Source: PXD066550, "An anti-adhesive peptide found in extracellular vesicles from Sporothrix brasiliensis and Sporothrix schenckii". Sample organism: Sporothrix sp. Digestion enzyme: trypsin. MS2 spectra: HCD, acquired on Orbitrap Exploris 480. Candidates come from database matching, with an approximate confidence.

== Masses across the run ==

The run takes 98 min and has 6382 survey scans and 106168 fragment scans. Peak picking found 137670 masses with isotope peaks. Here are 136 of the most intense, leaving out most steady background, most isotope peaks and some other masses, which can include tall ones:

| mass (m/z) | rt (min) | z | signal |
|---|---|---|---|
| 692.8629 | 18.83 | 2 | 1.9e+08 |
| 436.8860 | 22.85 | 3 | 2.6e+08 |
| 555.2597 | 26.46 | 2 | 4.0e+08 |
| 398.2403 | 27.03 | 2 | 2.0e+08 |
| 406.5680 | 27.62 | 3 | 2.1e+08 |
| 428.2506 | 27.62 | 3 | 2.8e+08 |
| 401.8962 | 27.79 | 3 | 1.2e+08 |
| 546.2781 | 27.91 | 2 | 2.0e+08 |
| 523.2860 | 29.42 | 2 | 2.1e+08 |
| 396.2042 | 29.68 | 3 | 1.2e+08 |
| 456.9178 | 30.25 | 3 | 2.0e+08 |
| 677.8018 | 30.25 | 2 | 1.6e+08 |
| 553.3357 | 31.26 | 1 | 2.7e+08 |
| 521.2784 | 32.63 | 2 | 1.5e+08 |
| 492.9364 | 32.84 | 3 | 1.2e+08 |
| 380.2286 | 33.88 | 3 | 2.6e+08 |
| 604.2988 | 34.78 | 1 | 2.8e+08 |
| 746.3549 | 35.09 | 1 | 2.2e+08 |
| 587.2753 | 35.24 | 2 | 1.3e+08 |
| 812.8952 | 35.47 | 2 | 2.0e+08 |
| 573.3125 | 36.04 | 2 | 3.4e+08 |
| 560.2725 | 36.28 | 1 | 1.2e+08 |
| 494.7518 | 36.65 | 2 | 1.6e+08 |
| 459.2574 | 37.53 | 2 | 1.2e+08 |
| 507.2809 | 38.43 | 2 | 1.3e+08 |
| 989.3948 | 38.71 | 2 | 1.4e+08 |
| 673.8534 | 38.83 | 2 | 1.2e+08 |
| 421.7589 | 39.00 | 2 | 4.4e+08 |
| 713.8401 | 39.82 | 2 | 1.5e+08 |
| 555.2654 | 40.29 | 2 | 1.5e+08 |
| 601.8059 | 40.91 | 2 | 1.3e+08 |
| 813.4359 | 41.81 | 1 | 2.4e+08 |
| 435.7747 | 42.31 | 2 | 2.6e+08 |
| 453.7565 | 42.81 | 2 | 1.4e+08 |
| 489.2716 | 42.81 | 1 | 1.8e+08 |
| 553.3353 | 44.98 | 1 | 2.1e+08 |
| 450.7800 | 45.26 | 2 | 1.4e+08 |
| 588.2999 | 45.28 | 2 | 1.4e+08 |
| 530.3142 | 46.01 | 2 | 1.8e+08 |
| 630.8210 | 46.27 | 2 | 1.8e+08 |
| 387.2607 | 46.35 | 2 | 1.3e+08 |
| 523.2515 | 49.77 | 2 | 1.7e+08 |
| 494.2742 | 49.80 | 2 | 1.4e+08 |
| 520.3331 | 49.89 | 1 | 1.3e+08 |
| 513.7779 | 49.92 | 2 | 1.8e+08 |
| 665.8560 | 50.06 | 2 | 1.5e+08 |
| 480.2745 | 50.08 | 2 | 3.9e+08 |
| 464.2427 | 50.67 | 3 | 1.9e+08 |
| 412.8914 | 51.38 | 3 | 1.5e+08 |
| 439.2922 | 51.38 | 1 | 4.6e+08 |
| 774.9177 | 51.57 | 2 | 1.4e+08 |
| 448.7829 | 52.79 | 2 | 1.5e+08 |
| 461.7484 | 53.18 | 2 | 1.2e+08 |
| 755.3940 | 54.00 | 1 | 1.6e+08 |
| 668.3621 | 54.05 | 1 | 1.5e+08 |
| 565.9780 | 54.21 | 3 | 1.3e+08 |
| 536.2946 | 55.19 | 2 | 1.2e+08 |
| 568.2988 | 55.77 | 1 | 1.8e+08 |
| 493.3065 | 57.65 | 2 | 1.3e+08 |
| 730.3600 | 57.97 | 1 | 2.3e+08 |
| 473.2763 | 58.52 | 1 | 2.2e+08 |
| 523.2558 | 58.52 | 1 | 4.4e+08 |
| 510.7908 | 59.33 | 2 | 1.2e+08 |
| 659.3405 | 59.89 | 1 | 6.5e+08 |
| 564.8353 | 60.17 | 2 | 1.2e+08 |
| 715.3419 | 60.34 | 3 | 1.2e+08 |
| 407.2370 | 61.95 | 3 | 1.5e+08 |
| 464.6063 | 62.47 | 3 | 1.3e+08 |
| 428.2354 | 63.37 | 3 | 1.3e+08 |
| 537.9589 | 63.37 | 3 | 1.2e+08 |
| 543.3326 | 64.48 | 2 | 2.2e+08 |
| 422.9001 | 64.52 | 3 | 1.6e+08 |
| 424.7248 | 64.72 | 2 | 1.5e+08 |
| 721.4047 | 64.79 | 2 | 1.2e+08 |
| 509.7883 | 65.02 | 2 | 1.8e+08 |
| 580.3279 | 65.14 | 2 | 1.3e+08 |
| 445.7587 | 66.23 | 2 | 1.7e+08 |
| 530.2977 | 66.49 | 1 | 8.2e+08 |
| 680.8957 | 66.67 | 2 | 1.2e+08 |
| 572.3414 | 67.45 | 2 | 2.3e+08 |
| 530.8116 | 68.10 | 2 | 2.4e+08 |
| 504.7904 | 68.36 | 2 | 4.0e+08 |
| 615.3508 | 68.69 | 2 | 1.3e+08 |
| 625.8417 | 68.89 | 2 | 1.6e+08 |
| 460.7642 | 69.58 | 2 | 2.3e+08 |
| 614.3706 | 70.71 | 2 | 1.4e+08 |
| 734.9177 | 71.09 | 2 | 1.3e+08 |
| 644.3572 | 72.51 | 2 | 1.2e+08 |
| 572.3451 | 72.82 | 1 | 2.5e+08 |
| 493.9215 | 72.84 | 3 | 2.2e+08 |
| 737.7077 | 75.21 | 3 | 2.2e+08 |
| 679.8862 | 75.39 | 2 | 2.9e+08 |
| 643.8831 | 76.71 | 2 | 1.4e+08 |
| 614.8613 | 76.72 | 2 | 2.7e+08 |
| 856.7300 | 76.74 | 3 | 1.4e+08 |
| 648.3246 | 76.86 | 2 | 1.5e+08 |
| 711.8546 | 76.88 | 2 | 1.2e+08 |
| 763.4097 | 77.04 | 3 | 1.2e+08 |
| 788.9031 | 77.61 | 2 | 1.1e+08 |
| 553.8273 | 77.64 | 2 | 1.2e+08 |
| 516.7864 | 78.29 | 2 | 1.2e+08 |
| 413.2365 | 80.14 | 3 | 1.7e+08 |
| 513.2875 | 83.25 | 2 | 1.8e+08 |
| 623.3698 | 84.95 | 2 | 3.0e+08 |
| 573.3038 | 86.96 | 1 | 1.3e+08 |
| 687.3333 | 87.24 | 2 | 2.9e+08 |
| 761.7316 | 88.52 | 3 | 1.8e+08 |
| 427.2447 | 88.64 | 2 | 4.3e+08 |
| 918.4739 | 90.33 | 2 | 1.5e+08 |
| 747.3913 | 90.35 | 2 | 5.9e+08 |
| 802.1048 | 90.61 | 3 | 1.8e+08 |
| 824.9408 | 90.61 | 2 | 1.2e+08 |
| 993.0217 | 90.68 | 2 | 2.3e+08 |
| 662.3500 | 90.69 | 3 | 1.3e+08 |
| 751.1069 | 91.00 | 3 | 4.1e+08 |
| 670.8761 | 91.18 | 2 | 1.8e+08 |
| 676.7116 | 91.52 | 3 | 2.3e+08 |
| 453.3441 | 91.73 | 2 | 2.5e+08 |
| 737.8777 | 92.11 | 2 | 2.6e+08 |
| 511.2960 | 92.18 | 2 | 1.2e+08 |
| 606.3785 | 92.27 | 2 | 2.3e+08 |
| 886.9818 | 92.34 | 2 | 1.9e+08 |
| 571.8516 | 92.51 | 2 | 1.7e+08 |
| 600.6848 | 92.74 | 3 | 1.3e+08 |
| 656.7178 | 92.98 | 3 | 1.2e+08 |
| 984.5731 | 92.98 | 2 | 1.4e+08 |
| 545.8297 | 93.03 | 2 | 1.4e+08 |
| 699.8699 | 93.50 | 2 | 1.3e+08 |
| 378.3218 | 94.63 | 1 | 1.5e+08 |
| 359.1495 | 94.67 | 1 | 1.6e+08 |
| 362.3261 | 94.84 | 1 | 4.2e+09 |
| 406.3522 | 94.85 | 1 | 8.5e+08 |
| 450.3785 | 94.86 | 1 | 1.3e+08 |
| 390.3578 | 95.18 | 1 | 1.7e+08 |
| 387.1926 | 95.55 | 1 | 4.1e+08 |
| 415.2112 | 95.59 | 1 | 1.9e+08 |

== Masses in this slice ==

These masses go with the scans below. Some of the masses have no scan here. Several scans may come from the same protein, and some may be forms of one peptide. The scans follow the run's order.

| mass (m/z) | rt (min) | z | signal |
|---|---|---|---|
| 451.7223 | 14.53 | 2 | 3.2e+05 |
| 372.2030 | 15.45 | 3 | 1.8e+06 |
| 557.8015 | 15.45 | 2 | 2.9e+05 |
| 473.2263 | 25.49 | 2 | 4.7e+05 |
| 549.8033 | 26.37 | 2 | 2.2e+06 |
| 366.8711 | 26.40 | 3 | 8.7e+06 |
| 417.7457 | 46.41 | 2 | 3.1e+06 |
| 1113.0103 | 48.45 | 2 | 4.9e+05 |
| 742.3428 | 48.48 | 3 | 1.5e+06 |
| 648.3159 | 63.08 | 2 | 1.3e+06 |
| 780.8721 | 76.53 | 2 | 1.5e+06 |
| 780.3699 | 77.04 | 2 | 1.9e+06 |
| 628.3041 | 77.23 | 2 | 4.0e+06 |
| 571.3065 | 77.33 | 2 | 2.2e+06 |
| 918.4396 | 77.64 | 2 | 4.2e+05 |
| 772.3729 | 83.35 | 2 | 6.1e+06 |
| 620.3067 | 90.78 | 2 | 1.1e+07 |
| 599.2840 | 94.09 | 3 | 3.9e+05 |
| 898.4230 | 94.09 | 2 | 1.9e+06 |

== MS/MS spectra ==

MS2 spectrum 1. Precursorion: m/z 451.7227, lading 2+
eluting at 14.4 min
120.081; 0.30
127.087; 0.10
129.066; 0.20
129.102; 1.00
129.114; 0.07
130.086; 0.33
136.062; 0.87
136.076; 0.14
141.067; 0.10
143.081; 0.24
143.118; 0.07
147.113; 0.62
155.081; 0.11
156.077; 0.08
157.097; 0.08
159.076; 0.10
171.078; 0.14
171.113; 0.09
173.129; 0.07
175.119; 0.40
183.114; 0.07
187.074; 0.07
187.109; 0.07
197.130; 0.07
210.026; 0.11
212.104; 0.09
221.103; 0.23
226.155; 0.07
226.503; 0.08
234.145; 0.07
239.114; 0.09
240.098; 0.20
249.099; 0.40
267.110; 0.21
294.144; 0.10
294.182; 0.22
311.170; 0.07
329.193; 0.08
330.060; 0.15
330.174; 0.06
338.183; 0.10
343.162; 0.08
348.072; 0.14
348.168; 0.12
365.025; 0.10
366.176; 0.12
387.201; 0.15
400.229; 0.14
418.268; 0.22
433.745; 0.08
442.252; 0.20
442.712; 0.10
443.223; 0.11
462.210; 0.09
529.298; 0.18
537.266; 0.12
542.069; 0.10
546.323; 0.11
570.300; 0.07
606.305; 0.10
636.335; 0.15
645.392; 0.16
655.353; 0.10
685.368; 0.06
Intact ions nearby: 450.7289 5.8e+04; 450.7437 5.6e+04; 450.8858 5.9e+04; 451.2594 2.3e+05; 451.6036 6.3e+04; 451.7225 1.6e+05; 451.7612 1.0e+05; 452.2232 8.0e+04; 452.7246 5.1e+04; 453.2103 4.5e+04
Peak labels:
y1+	147.113
y2+	294.182
y4+	537.266
y5+	636.335
y6++	387.201
b2+	267.110
b3+	366.176
y1-H2O+	129.102
y1-NH3+	130.086
b2-H2O+	249.099
b3-H2O+	348.168
b4-H2O+	462.210
a2+	239.114
a3+	338.183
precursor-H2O++	442.712
VNE internal	343.162
imm F	120.081
Proposed sequence: EHVNEFK (firm)
From: UTP--glucose-1-phosphate uridylyltransferase (UGP1, A0ABP0BRR5, Sporothrix eucalyptigena)

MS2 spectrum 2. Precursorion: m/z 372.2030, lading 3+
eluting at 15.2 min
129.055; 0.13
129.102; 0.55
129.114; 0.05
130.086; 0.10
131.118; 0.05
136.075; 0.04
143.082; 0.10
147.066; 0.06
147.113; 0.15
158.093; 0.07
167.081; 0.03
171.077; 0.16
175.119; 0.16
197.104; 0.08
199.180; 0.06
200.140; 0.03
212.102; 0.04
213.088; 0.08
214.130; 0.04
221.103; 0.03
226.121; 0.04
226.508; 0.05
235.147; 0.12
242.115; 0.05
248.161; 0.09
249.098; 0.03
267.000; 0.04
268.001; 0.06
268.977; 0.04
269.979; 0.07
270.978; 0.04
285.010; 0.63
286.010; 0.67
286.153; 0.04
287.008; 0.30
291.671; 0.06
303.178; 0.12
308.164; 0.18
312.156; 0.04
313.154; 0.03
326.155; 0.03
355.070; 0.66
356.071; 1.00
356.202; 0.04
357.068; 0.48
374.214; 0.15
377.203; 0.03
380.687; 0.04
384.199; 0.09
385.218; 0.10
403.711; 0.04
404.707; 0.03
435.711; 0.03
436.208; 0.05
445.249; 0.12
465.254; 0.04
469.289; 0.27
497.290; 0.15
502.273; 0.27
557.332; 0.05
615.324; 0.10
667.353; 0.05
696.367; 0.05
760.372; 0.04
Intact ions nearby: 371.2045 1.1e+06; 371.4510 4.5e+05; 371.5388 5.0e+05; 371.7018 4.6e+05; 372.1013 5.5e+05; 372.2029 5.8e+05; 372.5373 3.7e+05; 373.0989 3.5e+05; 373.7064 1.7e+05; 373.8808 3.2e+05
Peak labels:
y1+	147.113
y2+	248.161
y3+	377.203
y5++	312.156
y6+	760.372
y6++	380.687
y1-H2O+	129.102
y1-NH3+	130.086
y6-CH4SO+	696.367
y7-H2O++	435.711
a2+	199.180
Proposed sequence: ILQHM(+15.99)VETK (good)
From: UTP--glucose-1-phosphate uridylyltransferase (UGP1, A0ABP0BRR5, Sporothrix eucalyptigena)

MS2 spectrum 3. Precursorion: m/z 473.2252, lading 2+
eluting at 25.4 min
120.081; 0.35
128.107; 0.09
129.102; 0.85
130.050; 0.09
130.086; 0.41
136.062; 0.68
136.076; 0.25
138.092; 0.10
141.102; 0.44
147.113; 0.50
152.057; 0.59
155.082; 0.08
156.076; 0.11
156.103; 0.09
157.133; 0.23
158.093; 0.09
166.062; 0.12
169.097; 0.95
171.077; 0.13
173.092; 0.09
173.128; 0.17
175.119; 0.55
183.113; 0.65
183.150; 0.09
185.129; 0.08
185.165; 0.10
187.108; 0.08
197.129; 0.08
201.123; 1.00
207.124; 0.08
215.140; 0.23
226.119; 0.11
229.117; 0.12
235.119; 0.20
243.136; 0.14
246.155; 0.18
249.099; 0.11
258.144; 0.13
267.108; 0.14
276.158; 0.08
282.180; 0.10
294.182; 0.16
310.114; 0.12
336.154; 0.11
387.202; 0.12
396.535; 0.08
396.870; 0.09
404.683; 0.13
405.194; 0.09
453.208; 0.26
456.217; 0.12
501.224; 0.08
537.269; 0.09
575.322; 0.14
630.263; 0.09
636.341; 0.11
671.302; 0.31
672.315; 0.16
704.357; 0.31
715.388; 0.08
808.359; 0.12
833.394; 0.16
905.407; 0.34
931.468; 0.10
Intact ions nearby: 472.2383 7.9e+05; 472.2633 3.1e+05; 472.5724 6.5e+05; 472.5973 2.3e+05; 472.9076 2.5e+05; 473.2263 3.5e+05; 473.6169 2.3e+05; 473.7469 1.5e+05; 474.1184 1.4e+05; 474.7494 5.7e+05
Peak labels:
y1+	147.113
y2+	294.182
y4+	537.269
y5+	636.341
y6++	387.202
b2+	310.114
y1-H2O+	129.102
y1-NH3+	130.086
imm F	120.081
Proposed sequence: (+43.01)-EHVNEFK (speculative)
From: UTP--glucose-1-phosphate uridylyltransferase (UGP1, A0ABP0BRR5, Sporothrix eucalyptigena), if the peptide is right

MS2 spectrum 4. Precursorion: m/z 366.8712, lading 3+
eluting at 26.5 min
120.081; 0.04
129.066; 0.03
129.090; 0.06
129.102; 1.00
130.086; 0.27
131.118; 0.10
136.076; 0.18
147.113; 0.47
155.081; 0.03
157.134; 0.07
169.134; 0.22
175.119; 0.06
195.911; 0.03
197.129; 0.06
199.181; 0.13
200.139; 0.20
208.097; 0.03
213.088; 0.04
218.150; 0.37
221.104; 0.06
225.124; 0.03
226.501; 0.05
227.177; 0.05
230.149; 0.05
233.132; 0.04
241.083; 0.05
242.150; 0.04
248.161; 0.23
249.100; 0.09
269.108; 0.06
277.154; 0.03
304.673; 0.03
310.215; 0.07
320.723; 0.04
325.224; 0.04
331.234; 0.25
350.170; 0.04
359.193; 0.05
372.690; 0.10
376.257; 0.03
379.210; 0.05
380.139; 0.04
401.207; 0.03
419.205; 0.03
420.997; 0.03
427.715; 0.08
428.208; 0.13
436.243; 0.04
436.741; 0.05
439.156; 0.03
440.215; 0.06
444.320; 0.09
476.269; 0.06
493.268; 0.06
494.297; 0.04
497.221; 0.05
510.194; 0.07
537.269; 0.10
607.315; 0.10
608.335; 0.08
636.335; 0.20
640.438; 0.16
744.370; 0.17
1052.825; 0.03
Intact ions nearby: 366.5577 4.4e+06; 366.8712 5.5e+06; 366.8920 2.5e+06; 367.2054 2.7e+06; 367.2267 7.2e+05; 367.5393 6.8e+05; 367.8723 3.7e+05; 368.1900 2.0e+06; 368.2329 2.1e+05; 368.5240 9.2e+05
Relative to scan 2, this peptide measures about 16.00 Da lighter. The peaks in common include scan 2's y1+ and y2+. Shifted by that mass, divided by the ion's charge: that scan's y6+ to 744.370, y6++ to 372.690.
Peak labels:
y1+	147.113
y2+	248.161
y4+	476.269
y5+	607.315
y6+	744.370
y6++	372.690
y8++	493.268
b2+	227.177
y1-H2O+	129.102
y1-NH3+	130.086
y2-H2O+	230.149
y3-H2O+	359.193
y7-H2O++	427.715
y7-NH3++	428.208
a2+	199.181
LQH internal	379.210
HMVE internal	497.221
Proposed sequence: ILQHMVETK (firm)
From: UTP--glucose-1-phosphate uridylyltransferase (UGP1, A0ABP0BRR5, Sporothrix eucalyptigena)

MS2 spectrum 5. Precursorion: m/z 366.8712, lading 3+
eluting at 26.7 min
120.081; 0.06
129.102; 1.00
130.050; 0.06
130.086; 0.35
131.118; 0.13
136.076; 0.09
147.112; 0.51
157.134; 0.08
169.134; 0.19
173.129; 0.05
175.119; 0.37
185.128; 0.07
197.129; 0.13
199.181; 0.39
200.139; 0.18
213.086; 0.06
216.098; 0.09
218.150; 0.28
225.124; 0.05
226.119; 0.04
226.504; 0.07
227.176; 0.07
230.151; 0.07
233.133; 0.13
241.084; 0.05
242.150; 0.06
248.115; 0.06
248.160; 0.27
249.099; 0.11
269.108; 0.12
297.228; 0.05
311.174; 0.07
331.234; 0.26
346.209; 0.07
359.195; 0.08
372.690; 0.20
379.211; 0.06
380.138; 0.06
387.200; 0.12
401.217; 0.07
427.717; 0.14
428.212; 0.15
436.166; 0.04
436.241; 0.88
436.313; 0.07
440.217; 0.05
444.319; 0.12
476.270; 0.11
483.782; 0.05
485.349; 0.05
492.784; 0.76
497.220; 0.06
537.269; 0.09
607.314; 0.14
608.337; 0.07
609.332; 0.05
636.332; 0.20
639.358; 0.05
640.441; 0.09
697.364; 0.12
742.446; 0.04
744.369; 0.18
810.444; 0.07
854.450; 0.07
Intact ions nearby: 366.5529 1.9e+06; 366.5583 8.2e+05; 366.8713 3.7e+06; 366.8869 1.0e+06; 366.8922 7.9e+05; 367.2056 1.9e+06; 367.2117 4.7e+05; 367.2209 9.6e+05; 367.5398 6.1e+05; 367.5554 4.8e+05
The same precursor as scan 4 and at about the same time. Recurring here: that scan's b2+, y1+, y2+, y4+, y5+, y6+ and y6++.
Peak labels:
y1+	147.112
y2+	248.160
y4+	476.270
y5+	607.314
y6+	744.369
y6++	372.690
b2+	227.176
y1-H2O+	129.102
y1-NH3+	130.086
y2-H2O+	230.151
y3-H2O+	359.195
y7-H2O++	427.717
a2+	199.181
LQH internal	379.211
HMVE internal	497.220
Proposed sequence: ILQHMVETK (firm)
From: UTP--glucose-1-phosphate uridylyltransferase (UGP1, A0ABP0BRR5, Sporothrix eucalyptigena)

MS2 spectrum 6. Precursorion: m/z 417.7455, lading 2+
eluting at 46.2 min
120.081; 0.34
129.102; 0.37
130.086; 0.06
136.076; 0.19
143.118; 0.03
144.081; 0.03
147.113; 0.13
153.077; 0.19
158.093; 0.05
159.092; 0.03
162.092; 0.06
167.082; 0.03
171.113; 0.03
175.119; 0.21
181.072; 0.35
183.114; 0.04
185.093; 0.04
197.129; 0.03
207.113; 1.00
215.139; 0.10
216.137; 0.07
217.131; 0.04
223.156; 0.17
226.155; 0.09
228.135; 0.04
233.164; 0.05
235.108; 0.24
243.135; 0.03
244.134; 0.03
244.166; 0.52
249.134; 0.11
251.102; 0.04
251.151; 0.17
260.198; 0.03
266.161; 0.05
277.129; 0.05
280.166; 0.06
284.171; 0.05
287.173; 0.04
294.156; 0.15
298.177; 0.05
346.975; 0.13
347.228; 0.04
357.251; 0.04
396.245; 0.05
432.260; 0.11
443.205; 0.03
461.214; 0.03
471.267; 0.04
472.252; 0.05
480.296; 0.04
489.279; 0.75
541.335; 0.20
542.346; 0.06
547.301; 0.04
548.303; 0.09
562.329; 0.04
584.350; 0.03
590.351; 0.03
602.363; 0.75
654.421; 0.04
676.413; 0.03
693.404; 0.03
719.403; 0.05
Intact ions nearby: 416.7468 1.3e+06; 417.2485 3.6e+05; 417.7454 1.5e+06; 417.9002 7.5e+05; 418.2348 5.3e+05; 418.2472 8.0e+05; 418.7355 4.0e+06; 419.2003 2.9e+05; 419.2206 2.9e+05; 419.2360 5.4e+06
Peak labels:
y1+	147.113
y2+	244.166
y3+	357.251
y5+	541.335
y6+	654.421
b1+	181.072
b2+	294.156
y1-H2O+	129.102
y1-NH3+	130.086
y2-H2O+	226.155
a1+	153.077
a2+	266.161
IPS-H2O internal	280.166
IPS internal	298.177
Proposed sequence: (+43.01)-HIPSIPK (good)
From: UTP--glucose-1-phosphate uridylyltransferase (UGP1, A0ABP0BRR5, Sporothrix eucalyptigena)

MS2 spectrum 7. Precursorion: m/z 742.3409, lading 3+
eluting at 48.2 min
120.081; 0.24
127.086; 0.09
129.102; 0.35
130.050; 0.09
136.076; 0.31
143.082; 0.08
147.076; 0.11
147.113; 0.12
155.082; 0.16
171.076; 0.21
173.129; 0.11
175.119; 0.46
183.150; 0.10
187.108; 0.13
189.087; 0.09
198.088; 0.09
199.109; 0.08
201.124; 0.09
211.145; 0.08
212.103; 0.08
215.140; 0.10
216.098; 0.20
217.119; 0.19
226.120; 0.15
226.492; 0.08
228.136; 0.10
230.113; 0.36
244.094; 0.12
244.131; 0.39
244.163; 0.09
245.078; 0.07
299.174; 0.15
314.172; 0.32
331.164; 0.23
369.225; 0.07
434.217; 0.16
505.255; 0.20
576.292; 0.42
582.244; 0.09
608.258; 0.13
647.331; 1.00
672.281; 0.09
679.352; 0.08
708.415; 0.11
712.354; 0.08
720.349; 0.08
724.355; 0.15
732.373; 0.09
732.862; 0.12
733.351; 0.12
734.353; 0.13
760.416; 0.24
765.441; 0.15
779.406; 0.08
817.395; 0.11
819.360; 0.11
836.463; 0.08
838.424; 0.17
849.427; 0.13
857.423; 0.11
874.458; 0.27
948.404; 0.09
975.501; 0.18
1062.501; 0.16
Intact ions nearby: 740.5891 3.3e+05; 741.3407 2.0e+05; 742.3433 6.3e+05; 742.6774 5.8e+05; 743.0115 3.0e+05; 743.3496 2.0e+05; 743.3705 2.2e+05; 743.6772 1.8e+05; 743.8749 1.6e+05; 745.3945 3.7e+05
Peak labels:
y1+	175.119
y3+	434.217
y4+	505.255
y5+	576.292
y6+	647.331
y7+	760.416
y8+	874.458
y9+	975.501
y19++	1062.501
b2+	230.113
b6+	672.281
b7+	819.360
b8+	948.404
b10++	582.244
y8-NH3+	857.423
b2-H2O+	212.103
AA internal	143.082
TS-H2O internal	171.076
TS internal	189.087
QS-H2O internal	198.088
QS internal	216.098
NI internal	228.136
EN internal	244.094
NIA internal	299.174
imm F	120.081
Proposed sequence: TQSHM(+15.99)AFENTSTNIAAAQMR (firm)
From: UTP--glucose-1-phosphate uridylyltransferase (UGP1, A0ABP0BRR5, Sporothrix eucalyptigena)

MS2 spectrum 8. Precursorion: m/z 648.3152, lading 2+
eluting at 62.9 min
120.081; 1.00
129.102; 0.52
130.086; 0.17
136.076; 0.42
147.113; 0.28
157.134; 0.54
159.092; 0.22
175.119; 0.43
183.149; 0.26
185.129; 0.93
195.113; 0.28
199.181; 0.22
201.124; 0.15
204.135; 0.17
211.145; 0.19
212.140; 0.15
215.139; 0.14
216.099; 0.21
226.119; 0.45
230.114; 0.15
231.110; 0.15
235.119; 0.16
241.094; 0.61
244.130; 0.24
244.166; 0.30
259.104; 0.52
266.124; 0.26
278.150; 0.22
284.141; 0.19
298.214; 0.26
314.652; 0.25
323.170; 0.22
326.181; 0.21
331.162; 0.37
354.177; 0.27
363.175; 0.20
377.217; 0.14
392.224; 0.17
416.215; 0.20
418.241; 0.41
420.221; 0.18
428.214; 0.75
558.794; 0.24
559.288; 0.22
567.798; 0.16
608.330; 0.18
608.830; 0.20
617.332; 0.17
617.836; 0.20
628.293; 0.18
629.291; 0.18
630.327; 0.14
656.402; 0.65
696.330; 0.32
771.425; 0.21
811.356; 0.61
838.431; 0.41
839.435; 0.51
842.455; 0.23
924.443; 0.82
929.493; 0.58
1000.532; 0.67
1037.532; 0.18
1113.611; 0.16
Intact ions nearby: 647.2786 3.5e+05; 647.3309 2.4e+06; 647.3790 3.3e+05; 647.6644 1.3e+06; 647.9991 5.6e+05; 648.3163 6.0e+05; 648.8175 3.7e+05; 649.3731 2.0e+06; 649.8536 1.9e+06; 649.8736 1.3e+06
Peak labels:
y1+	175.119
y4+	418.241
y6+	696.330
y7+	811.356
y8+	924.443
y9+	1037.532
b3+	259.104
b3-H2O+	241.094
b4-H2O+	354.177
a3+	231.110
GSV-H2O internal	226.119
GSV internal	244.130
imm Y	136.076
Proposed sequence: (+43.01)-GGTIIDYDGSVR (fair)
From: UTP--glucose-1-phosphate uridylyltransferase (UGP1, A0ABP0BRR5, Sporothrix eucalyptigena), if the peptide is right

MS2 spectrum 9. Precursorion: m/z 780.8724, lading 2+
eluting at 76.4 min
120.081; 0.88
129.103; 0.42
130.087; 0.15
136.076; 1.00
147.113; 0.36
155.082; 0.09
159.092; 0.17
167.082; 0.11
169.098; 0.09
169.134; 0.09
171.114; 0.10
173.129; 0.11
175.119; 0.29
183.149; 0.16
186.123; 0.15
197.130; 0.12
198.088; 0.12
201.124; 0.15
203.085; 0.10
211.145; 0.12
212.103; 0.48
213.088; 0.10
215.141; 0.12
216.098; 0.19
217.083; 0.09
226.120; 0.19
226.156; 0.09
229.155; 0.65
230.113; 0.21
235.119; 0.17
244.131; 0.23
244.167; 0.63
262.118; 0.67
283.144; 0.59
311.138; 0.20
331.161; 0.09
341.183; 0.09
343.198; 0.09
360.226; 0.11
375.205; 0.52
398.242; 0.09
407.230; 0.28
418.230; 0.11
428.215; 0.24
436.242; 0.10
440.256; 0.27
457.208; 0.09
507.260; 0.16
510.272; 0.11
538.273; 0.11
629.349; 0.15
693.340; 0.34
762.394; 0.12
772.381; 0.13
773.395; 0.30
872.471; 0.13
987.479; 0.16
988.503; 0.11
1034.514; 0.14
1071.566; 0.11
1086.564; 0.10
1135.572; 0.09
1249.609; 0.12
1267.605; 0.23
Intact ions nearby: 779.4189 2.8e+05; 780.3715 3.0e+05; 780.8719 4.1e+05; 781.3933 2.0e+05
Peak labels:
y1+	147.113
y3+	360.226
y4+	507.260
y5+	693.340
y8+	1034.514
y9+	1135.572
y10+	1249.609
b2+	311.138
y1-H2O+	129.103
y1-NH3+	130.087
y2-NH3+	229.155
y3-NH3+	343.198
y9-CH4SO+	1071.566
a2+	283.144
imm F	120.081
imm Y	136.076
imm W	159.092
Proposed sequence: YFNTNNIWM(+15.99)NVK via the M+1 peak (firm)
From: UTP--glucose-1-phosphate uridylyltransferase (UGP1, A0ABP0BRR5, Sporothrix eucalyptigena)

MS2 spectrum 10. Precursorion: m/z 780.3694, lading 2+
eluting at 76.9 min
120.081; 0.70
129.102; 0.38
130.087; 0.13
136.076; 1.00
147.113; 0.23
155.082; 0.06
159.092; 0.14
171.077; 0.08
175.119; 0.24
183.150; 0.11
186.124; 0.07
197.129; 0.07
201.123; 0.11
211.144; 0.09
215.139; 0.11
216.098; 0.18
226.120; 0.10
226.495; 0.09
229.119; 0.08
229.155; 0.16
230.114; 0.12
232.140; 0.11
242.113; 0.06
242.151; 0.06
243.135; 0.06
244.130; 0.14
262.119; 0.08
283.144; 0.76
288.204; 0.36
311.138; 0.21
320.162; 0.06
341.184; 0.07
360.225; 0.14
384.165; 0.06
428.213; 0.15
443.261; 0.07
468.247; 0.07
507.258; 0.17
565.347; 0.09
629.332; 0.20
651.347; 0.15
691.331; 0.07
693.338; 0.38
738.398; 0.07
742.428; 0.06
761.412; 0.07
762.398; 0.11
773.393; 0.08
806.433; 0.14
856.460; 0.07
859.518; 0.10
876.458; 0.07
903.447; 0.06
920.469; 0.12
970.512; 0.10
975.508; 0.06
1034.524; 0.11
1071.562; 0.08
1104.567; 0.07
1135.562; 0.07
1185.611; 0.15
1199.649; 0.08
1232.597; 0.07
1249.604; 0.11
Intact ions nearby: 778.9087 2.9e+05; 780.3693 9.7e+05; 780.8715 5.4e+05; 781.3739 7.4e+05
Peak labels:
y1+	147.113
y3+	360.225
y4+	507.258
y5+	693.338
y6+	806.433
y7+	920.469
y8+	1034.524
y9+	1135.562
y10+	1249.604
b2+	311.138
y1-H2O+	129.102
y1-NH3+	130.087
y2-NH3+	229.155
y4-CH4SO+	443.261
y6-CH4SO+	742.428
y7-NH3+	903.447
y8-CH4SO+	970.512
y9-CH4SO+	1071.562
y10-CH4SO+	1185.611
y10-NH3+	1232.597
a2+	283.144
NT internal	216.098
FN internal	262.119
imm F	120.081
imm Y	136.076
imm W	159.092
Proposed sequence: YFNTNNIWM(+15.99)NVK (firm)
From: UTP--glucose-1-phosphate uridylyltransferase (UGP1, A0ABP0BRR5, Sporothrix eucalyptigena)

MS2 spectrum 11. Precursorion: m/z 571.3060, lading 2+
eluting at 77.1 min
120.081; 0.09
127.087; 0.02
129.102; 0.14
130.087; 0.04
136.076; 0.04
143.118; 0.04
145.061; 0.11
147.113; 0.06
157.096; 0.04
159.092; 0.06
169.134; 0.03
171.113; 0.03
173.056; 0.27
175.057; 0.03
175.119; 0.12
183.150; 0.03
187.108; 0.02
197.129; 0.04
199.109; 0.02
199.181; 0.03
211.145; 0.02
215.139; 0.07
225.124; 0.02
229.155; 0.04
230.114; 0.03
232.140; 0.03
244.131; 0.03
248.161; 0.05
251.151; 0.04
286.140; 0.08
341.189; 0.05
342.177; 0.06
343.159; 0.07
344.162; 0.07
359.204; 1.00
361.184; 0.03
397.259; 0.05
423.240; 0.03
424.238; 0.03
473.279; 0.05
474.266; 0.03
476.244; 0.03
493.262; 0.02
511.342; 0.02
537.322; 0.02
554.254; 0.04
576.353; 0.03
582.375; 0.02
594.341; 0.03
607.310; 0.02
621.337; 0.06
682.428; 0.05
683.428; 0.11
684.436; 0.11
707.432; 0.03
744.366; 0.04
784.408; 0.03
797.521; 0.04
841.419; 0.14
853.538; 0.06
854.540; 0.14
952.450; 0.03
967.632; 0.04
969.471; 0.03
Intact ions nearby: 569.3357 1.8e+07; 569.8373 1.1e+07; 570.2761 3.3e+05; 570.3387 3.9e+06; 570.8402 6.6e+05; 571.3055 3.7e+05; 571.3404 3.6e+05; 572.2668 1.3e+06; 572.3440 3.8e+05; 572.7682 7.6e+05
Peak labels:
y1+	147.113
y2+	248.161
y5+	607.310
y6+	744.366
y8++	493.262
b1+	157.096
y1-NH3+	130.087
a1+	129.102
Proposed sequence: (+43.01)-ILQHMVETK (tentative)
From: UTP--glucose-1-phosphate uridylyltransferase (UGP1, A0ABP0BRR5, Sporothrix eucalyptigena), if the peptide is right

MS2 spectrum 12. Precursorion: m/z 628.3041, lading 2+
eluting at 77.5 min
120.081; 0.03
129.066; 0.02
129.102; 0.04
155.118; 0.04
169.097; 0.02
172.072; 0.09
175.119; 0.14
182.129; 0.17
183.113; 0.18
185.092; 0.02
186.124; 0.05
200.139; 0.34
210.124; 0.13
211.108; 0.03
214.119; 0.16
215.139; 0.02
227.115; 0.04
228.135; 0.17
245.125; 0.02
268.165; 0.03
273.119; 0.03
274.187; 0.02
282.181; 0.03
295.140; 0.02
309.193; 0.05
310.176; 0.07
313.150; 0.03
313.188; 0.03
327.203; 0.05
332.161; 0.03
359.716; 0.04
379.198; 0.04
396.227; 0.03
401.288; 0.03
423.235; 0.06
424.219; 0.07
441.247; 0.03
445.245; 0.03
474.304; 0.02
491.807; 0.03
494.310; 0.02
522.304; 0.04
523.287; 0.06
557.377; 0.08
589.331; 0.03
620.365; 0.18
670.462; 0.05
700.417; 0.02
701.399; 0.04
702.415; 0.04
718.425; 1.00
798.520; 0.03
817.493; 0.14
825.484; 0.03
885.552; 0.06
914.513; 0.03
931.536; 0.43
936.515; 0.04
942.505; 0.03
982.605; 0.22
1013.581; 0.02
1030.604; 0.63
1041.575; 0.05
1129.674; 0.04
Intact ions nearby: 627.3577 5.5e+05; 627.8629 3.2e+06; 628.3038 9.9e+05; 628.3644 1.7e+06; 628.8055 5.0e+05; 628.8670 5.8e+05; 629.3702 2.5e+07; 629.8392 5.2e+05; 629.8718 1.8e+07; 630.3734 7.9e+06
Peak labels:
y1+	175.119
y2+	274.187
y4+	474.304
y5+	589.331
y6+	702.415
y8+	936.515
imm F	120.081
Proposed sequence: DGM(+15.99)SFLDLSVR (good)
From: UTP--glucose-1-phosphate uridylyltransferase (UGP1, A0ABP0BRR5, Sporothrix eucalyptigena)

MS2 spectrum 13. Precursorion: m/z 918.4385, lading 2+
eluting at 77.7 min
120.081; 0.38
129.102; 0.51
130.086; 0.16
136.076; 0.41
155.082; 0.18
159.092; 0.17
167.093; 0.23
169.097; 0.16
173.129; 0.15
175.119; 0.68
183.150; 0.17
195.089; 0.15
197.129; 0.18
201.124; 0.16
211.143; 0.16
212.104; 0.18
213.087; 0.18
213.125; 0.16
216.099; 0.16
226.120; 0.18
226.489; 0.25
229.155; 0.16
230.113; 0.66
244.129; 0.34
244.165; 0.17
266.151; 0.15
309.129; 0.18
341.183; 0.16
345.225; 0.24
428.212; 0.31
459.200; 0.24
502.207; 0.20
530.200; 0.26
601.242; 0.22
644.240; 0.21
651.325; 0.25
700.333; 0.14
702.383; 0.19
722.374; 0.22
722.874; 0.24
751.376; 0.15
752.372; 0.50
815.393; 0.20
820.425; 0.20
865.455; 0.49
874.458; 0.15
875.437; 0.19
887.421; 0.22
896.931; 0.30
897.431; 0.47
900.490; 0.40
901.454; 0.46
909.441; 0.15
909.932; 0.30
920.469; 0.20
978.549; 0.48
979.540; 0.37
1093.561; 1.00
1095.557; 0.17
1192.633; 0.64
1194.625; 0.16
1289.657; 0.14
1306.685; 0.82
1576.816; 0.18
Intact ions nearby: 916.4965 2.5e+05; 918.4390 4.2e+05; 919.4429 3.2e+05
Peak labels:
y1+	175.119
y5+	651.325
y6+	752.372
y7+	865.455
y8+	978.549
y9+	1093.561
y10+	1192.633
y11+	1306.685
y12++	722.374
y14++	815.393
b4+	530.200
b5+	644.240
y11-NH3+	1289.657
a4+	502.207
precursor-H2O++	909.441
precursor-NH3++	909.932
GHN internal	309.129
imm F	120.081
imm Y	136.076
y12++ 13C	722.874
Proposed sequence: (+43.01)-YEGHNVDILTFNQSR (good)
From: UTP--glucose-1-phosphate uridylyltransferase (UGP1, A0ABP0BRR5, Sporothrix eucalyptigena)

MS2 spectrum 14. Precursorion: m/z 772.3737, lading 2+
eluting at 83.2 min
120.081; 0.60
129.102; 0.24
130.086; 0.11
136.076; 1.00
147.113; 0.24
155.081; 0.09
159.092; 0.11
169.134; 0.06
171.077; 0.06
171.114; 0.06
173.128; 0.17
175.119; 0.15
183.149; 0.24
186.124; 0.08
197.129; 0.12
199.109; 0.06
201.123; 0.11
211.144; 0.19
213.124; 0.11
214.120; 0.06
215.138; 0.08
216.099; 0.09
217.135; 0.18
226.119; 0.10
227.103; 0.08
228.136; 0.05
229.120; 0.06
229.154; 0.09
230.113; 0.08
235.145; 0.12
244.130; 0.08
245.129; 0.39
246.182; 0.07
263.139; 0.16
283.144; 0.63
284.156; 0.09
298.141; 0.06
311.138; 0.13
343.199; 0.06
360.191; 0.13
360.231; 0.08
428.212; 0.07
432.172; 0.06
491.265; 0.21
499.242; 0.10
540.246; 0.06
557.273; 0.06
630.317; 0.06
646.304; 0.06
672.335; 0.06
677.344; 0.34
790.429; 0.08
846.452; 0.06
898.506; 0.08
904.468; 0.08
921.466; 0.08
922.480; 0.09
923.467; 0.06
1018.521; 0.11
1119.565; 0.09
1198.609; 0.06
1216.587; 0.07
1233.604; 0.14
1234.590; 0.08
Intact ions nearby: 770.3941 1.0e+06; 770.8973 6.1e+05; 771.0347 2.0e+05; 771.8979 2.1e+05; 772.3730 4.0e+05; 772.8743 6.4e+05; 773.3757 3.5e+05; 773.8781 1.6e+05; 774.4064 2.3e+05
Relative to scan 10, this peptide measures about 15.99 Da lighter. Recurring here: that scan's b2+ and y1+. Moved by the same mass: scan 10's y4+ to 491.265, y5+ to 677.344, y6+ to 790.429, y7+ to 904.468, y8+ to 1018.521.
Peak labels:
y1+	147.113
y2+	246.182
y4+	491.265
y5+	677.344
y6+	790.429
y7+	904.468
y8+	1018.521
y9+	1119.565
y10+	1233.604
b2+	311.138
y1-H2O+	129.102
y1-NH3+	130.086
y2-NH3+	229.154
y3-NH3+	343.199
y10-NH3+	1216.587
a2+	283.144
NV-CO internal	186.124
NV internal	214.120
NT internal	216.099
NI internal	228.136
WMN internal	432.172
imm F	120.081
imm Y	136.076
imm W	159.092
Proposed sequence: YFNTNNIWMNVK (firm)
From: UTP--glucose-1-phosphate uridylyltransferase (UGP1, A0ABP0BRR5, Sporothrix eucalyptigena)

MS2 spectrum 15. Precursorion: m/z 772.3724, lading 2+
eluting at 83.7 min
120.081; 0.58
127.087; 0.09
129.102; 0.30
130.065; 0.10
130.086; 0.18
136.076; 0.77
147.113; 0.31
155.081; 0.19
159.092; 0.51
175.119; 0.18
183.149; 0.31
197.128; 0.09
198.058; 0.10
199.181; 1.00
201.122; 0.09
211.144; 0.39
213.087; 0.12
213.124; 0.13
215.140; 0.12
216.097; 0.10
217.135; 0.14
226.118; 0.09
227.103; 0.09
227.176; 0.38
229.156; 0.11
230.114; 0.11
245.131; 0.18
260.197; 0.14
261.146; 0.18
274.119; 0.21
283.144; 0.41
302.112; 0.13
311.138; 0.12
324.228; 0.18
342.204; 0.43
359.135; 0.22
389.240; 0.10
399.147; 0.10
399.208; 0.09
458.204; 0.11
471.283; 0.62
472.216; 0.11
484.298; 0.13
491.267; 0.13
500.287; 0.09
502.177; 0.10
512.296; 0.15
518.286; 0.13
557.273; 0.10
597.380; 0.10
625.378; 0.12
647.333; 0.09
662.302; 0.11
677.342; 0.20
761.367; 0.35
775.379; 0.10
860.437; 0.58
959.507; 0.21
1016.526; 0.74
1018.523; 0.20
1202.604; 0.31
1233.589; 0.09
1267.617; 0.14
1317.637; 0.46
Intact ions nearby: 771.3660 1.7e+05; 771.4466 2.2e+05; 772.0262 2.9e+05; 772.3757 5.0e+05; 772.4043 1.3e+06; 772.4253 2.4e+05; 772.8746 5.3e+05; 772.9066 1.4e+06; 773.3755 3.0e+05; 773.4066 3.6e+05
The same precursor as scan 14. Recurring here: scan 14's b2+, y1+, y4+, y5+, y8+ and y10+.
Peak labels:
y1+	147.113
y4+	491.267
y5+	677.342
y8+	1018.523
y10+	1233.589
b2+	311.138
y1-H2O+	129.102
y1-NH3+	130.086
y2-NH3+	229.156
a2+	283.144
imm F	120.081
imm Y	136.076
imm W	159.092
Proposed sequence: YFNTNNIWMNVK (good)
From: UTP--glucose-1-phosphate uridylyltransferase (UGP1, A0ABP0BRR5, Sporothrix eucalyptigena)
Apparently also in the isolation window: ILDWGVVNEEELK, charge 2, m/z 772.40; its peaks: b2+ 227.176, y2+ 260.197, b3+ 342.204, y3+ 389.240, y6+ 761.367, y7+ 860.437, y8+ 959.507, y9+ 1016.526, y10+ 1202.604, y11+ 1317.637

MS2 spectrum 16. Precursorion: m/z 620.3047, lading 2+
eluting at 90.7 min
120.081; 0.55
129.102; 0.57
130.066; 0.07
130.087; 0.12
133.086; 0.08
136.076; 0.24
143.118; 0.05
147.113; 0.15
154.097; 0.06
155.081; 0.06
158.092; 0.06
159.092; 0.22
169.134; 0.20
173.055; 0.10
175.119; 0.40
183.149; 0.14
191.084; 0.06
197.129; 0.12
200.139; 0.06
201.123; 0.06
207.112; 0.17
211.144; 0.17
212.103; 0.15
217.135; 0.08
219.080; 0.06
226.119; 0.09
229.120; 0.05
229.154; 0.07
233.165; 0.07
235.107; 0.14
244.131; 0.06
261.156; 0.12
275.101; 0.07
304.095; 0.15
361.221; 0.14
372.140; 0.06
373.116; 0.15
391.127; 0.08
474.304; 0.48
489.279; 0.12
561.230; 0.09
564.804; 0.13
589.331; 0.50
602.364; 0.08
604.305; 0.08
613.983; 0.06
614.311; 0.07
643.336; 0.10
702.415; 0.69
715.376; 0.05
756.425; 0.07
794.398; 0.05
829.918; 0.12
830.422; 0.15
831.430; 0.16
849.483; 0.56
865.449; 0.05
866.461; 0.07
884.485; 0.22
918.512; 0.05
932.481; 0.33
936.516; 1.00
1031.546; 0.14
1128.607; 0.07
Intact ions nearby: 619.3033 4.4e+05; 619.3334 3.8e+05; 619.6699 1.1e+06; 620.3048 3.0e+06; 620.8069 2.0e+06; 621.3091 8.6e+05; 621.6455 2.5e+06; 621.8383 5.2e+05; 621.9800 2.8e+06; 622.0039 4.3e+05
Against scan 12, this peptide measures about 16.00 Da lighter. Recurring here: scan 12's y1+, y4+, y5+, y6+ and y8+.
Peak labels:
y1+	175.119
y3+	361.221
y4+	474.304
y5+	589.331
y6+	702.415
y7+	849.483
y8+	936.516
b2+	173.055
b3+	304.095
b4+	391.127
y1-NH3+	158.092
y8-H2O+	918.512
b4-H2O+	373.116
MS-CO internal	191.084
LS internal	201.123
SF-CO internal	207.112
MS internal	219.080
LD internal	229.120
SF internal	235.107
imm F	120.081
Proposed sequence: DGMSFLDLSVR (firm)
From: UTP--glucose-1-phosphate uridylyltransferase (UGP1, A0ABP0BRR5, Sporothrix eucalyptigena)

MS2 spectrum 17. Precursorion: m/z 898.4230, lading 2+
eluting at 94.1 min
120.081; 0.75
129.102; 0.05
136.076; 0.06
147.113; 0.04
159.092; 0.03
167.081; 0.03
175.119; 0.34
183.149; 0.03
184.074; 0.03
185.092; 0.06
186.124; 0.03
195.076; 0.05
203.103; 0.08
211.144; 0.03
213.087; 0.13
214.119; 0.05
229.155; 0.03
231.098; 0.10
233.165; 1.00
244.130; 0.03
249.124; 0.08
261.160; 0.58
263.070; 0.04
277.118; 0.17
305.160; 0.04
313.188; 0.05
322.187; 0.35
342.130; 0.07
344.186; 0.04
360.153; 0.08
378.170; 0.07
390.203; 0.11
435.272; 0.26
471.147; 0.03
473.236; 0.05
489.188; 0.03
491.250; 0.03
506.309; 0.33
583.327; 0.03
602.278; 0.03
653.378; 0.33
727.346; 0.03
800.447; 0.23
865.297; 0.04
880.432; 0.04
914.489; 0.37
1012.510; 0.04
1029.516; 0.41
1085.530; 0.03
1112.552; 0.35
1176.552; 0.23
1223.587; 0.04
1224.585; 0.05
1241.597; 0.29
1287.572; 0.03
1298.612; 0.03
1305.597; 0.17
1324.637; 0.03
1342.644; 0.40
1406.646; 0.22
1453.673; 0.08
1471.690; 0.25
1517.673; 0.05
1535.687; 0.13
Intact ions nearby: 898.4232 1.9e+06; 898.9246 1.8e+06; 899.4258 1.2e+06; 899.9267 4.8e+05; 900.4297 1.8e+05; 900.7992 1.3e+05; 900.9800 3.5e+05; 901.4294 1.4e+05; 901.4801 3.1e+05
Peak labels:
y1+	175.119
y2+	322.187
y3+	435.272
y4+	506.309
y5+	653.378
y6+	800.447
y7+	914.489
y8+	1029.516
y9+	1176.552
y10+	1305.597
y11+	1406.646
y12+	1535.687
b2+	261.160
b3+	390.203
b4+	491.250
y2-NH3+	305.160
y9-CH4SO+	1112.552
y10-CH4SO+	1241.597
y11-CH4SO+	1342.644
y12-CH4SO+	1471.690
y12-H2O+	1517.673
b4-H2O+	473.236
b5-H2O+	602.278
a2+	233.165
ET-CO internal	203.103
ET-H2O internal	213.087
ET internal	231.098
FE-CO internal	249.124
M(+15.99)D internal	263.070
FE internal	277.118
imm F	120.081
Proposed sequence: LFETEM(+15.99)DNFFALFR (firm)
From: UTP--glucose-1-phosphate uridylyltransferase (UGP1, A0ABP0BRR5, Sporothrix eucalyptigena)

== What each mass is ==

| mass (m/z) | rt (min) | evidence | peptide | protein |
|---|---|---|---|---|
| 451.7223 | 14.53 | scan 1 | EHVNEFK | UGP1 |
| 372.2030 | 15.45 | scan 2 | ILQHM(+15.99)VETK | UGP1 |
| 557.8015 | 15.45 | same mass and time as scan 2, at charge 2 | ILQHM(+15.99)VETK | UGP1 |
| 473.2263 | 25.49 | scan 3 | (+43.01)-EHVNEFK (only a guess) | UGP1, if the peptide is right |
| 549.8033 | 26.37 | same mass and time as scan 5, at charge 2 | ILQHMVETK | UGP1 |
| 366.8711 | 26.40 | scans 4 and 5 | ILQHMVETK | UGP1 |
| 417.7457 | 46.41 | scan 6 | (+43.01)-HIPSIPK | UGP1 |
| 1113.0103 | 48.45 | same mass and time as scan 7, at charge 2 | TQSHM(+15.99)AFENTSTNIAAAQMR | UGP1 |
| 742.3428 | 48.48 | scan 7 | TQSHM(+15.99)AFENTSTNIAAAQMR | UGP1 |
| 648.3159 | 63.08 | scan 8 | (+43.01)-GGTIIDYDGSVR (uncertain) | UGP1, if the peptide is right |
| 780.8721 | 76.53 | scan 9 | YFNTNNIWM(+15.99)NVK via the M+1 peak | UGP1 |
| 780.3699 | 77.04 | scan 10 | YFNTNNIWM(+15.99)NVK | UGP1 |
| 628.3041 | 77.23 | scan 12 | DGM(+15.99)SFLDLSVR | UGP1 |
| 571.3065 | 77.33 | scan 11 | (+43.01)-ILQHMVETK (only a guess) | UGP1, if the peptide is right |
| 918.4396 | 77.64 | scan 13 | (+43.01)-YEGHNVDILTFNQSR | UGP1 |
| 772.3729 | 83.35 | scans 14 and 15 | YFNTNNIWMNVK | UGP1 |
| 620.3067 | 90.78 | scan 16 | DGMSFLDLSVR | UGP1 |
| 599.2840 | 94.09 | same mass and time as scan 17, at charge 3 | LFETEM(+15.99)DNFFALFR | UGP1 |
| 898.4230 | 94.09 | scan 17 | LFETEM(+15.99)DNFFALFR | UGP1 |

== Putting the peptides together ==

- Scans 1, 2, 4, 5, 6, 7, 9, 10, 12, 13, 14, 15, 16 and 17: 8 peptides of UTP--glucose-1-phosphate uridylyltransferase (UGP1, A0ABP0BRR5, Sporothrix eucalyptigena). These scans cover residues 35-54, 72-85, 154-164, 198-212, 280-288, 326-332, 339-350 and 463-469 of its 526 residues. Scans 3, 8 and 11 may belong here too.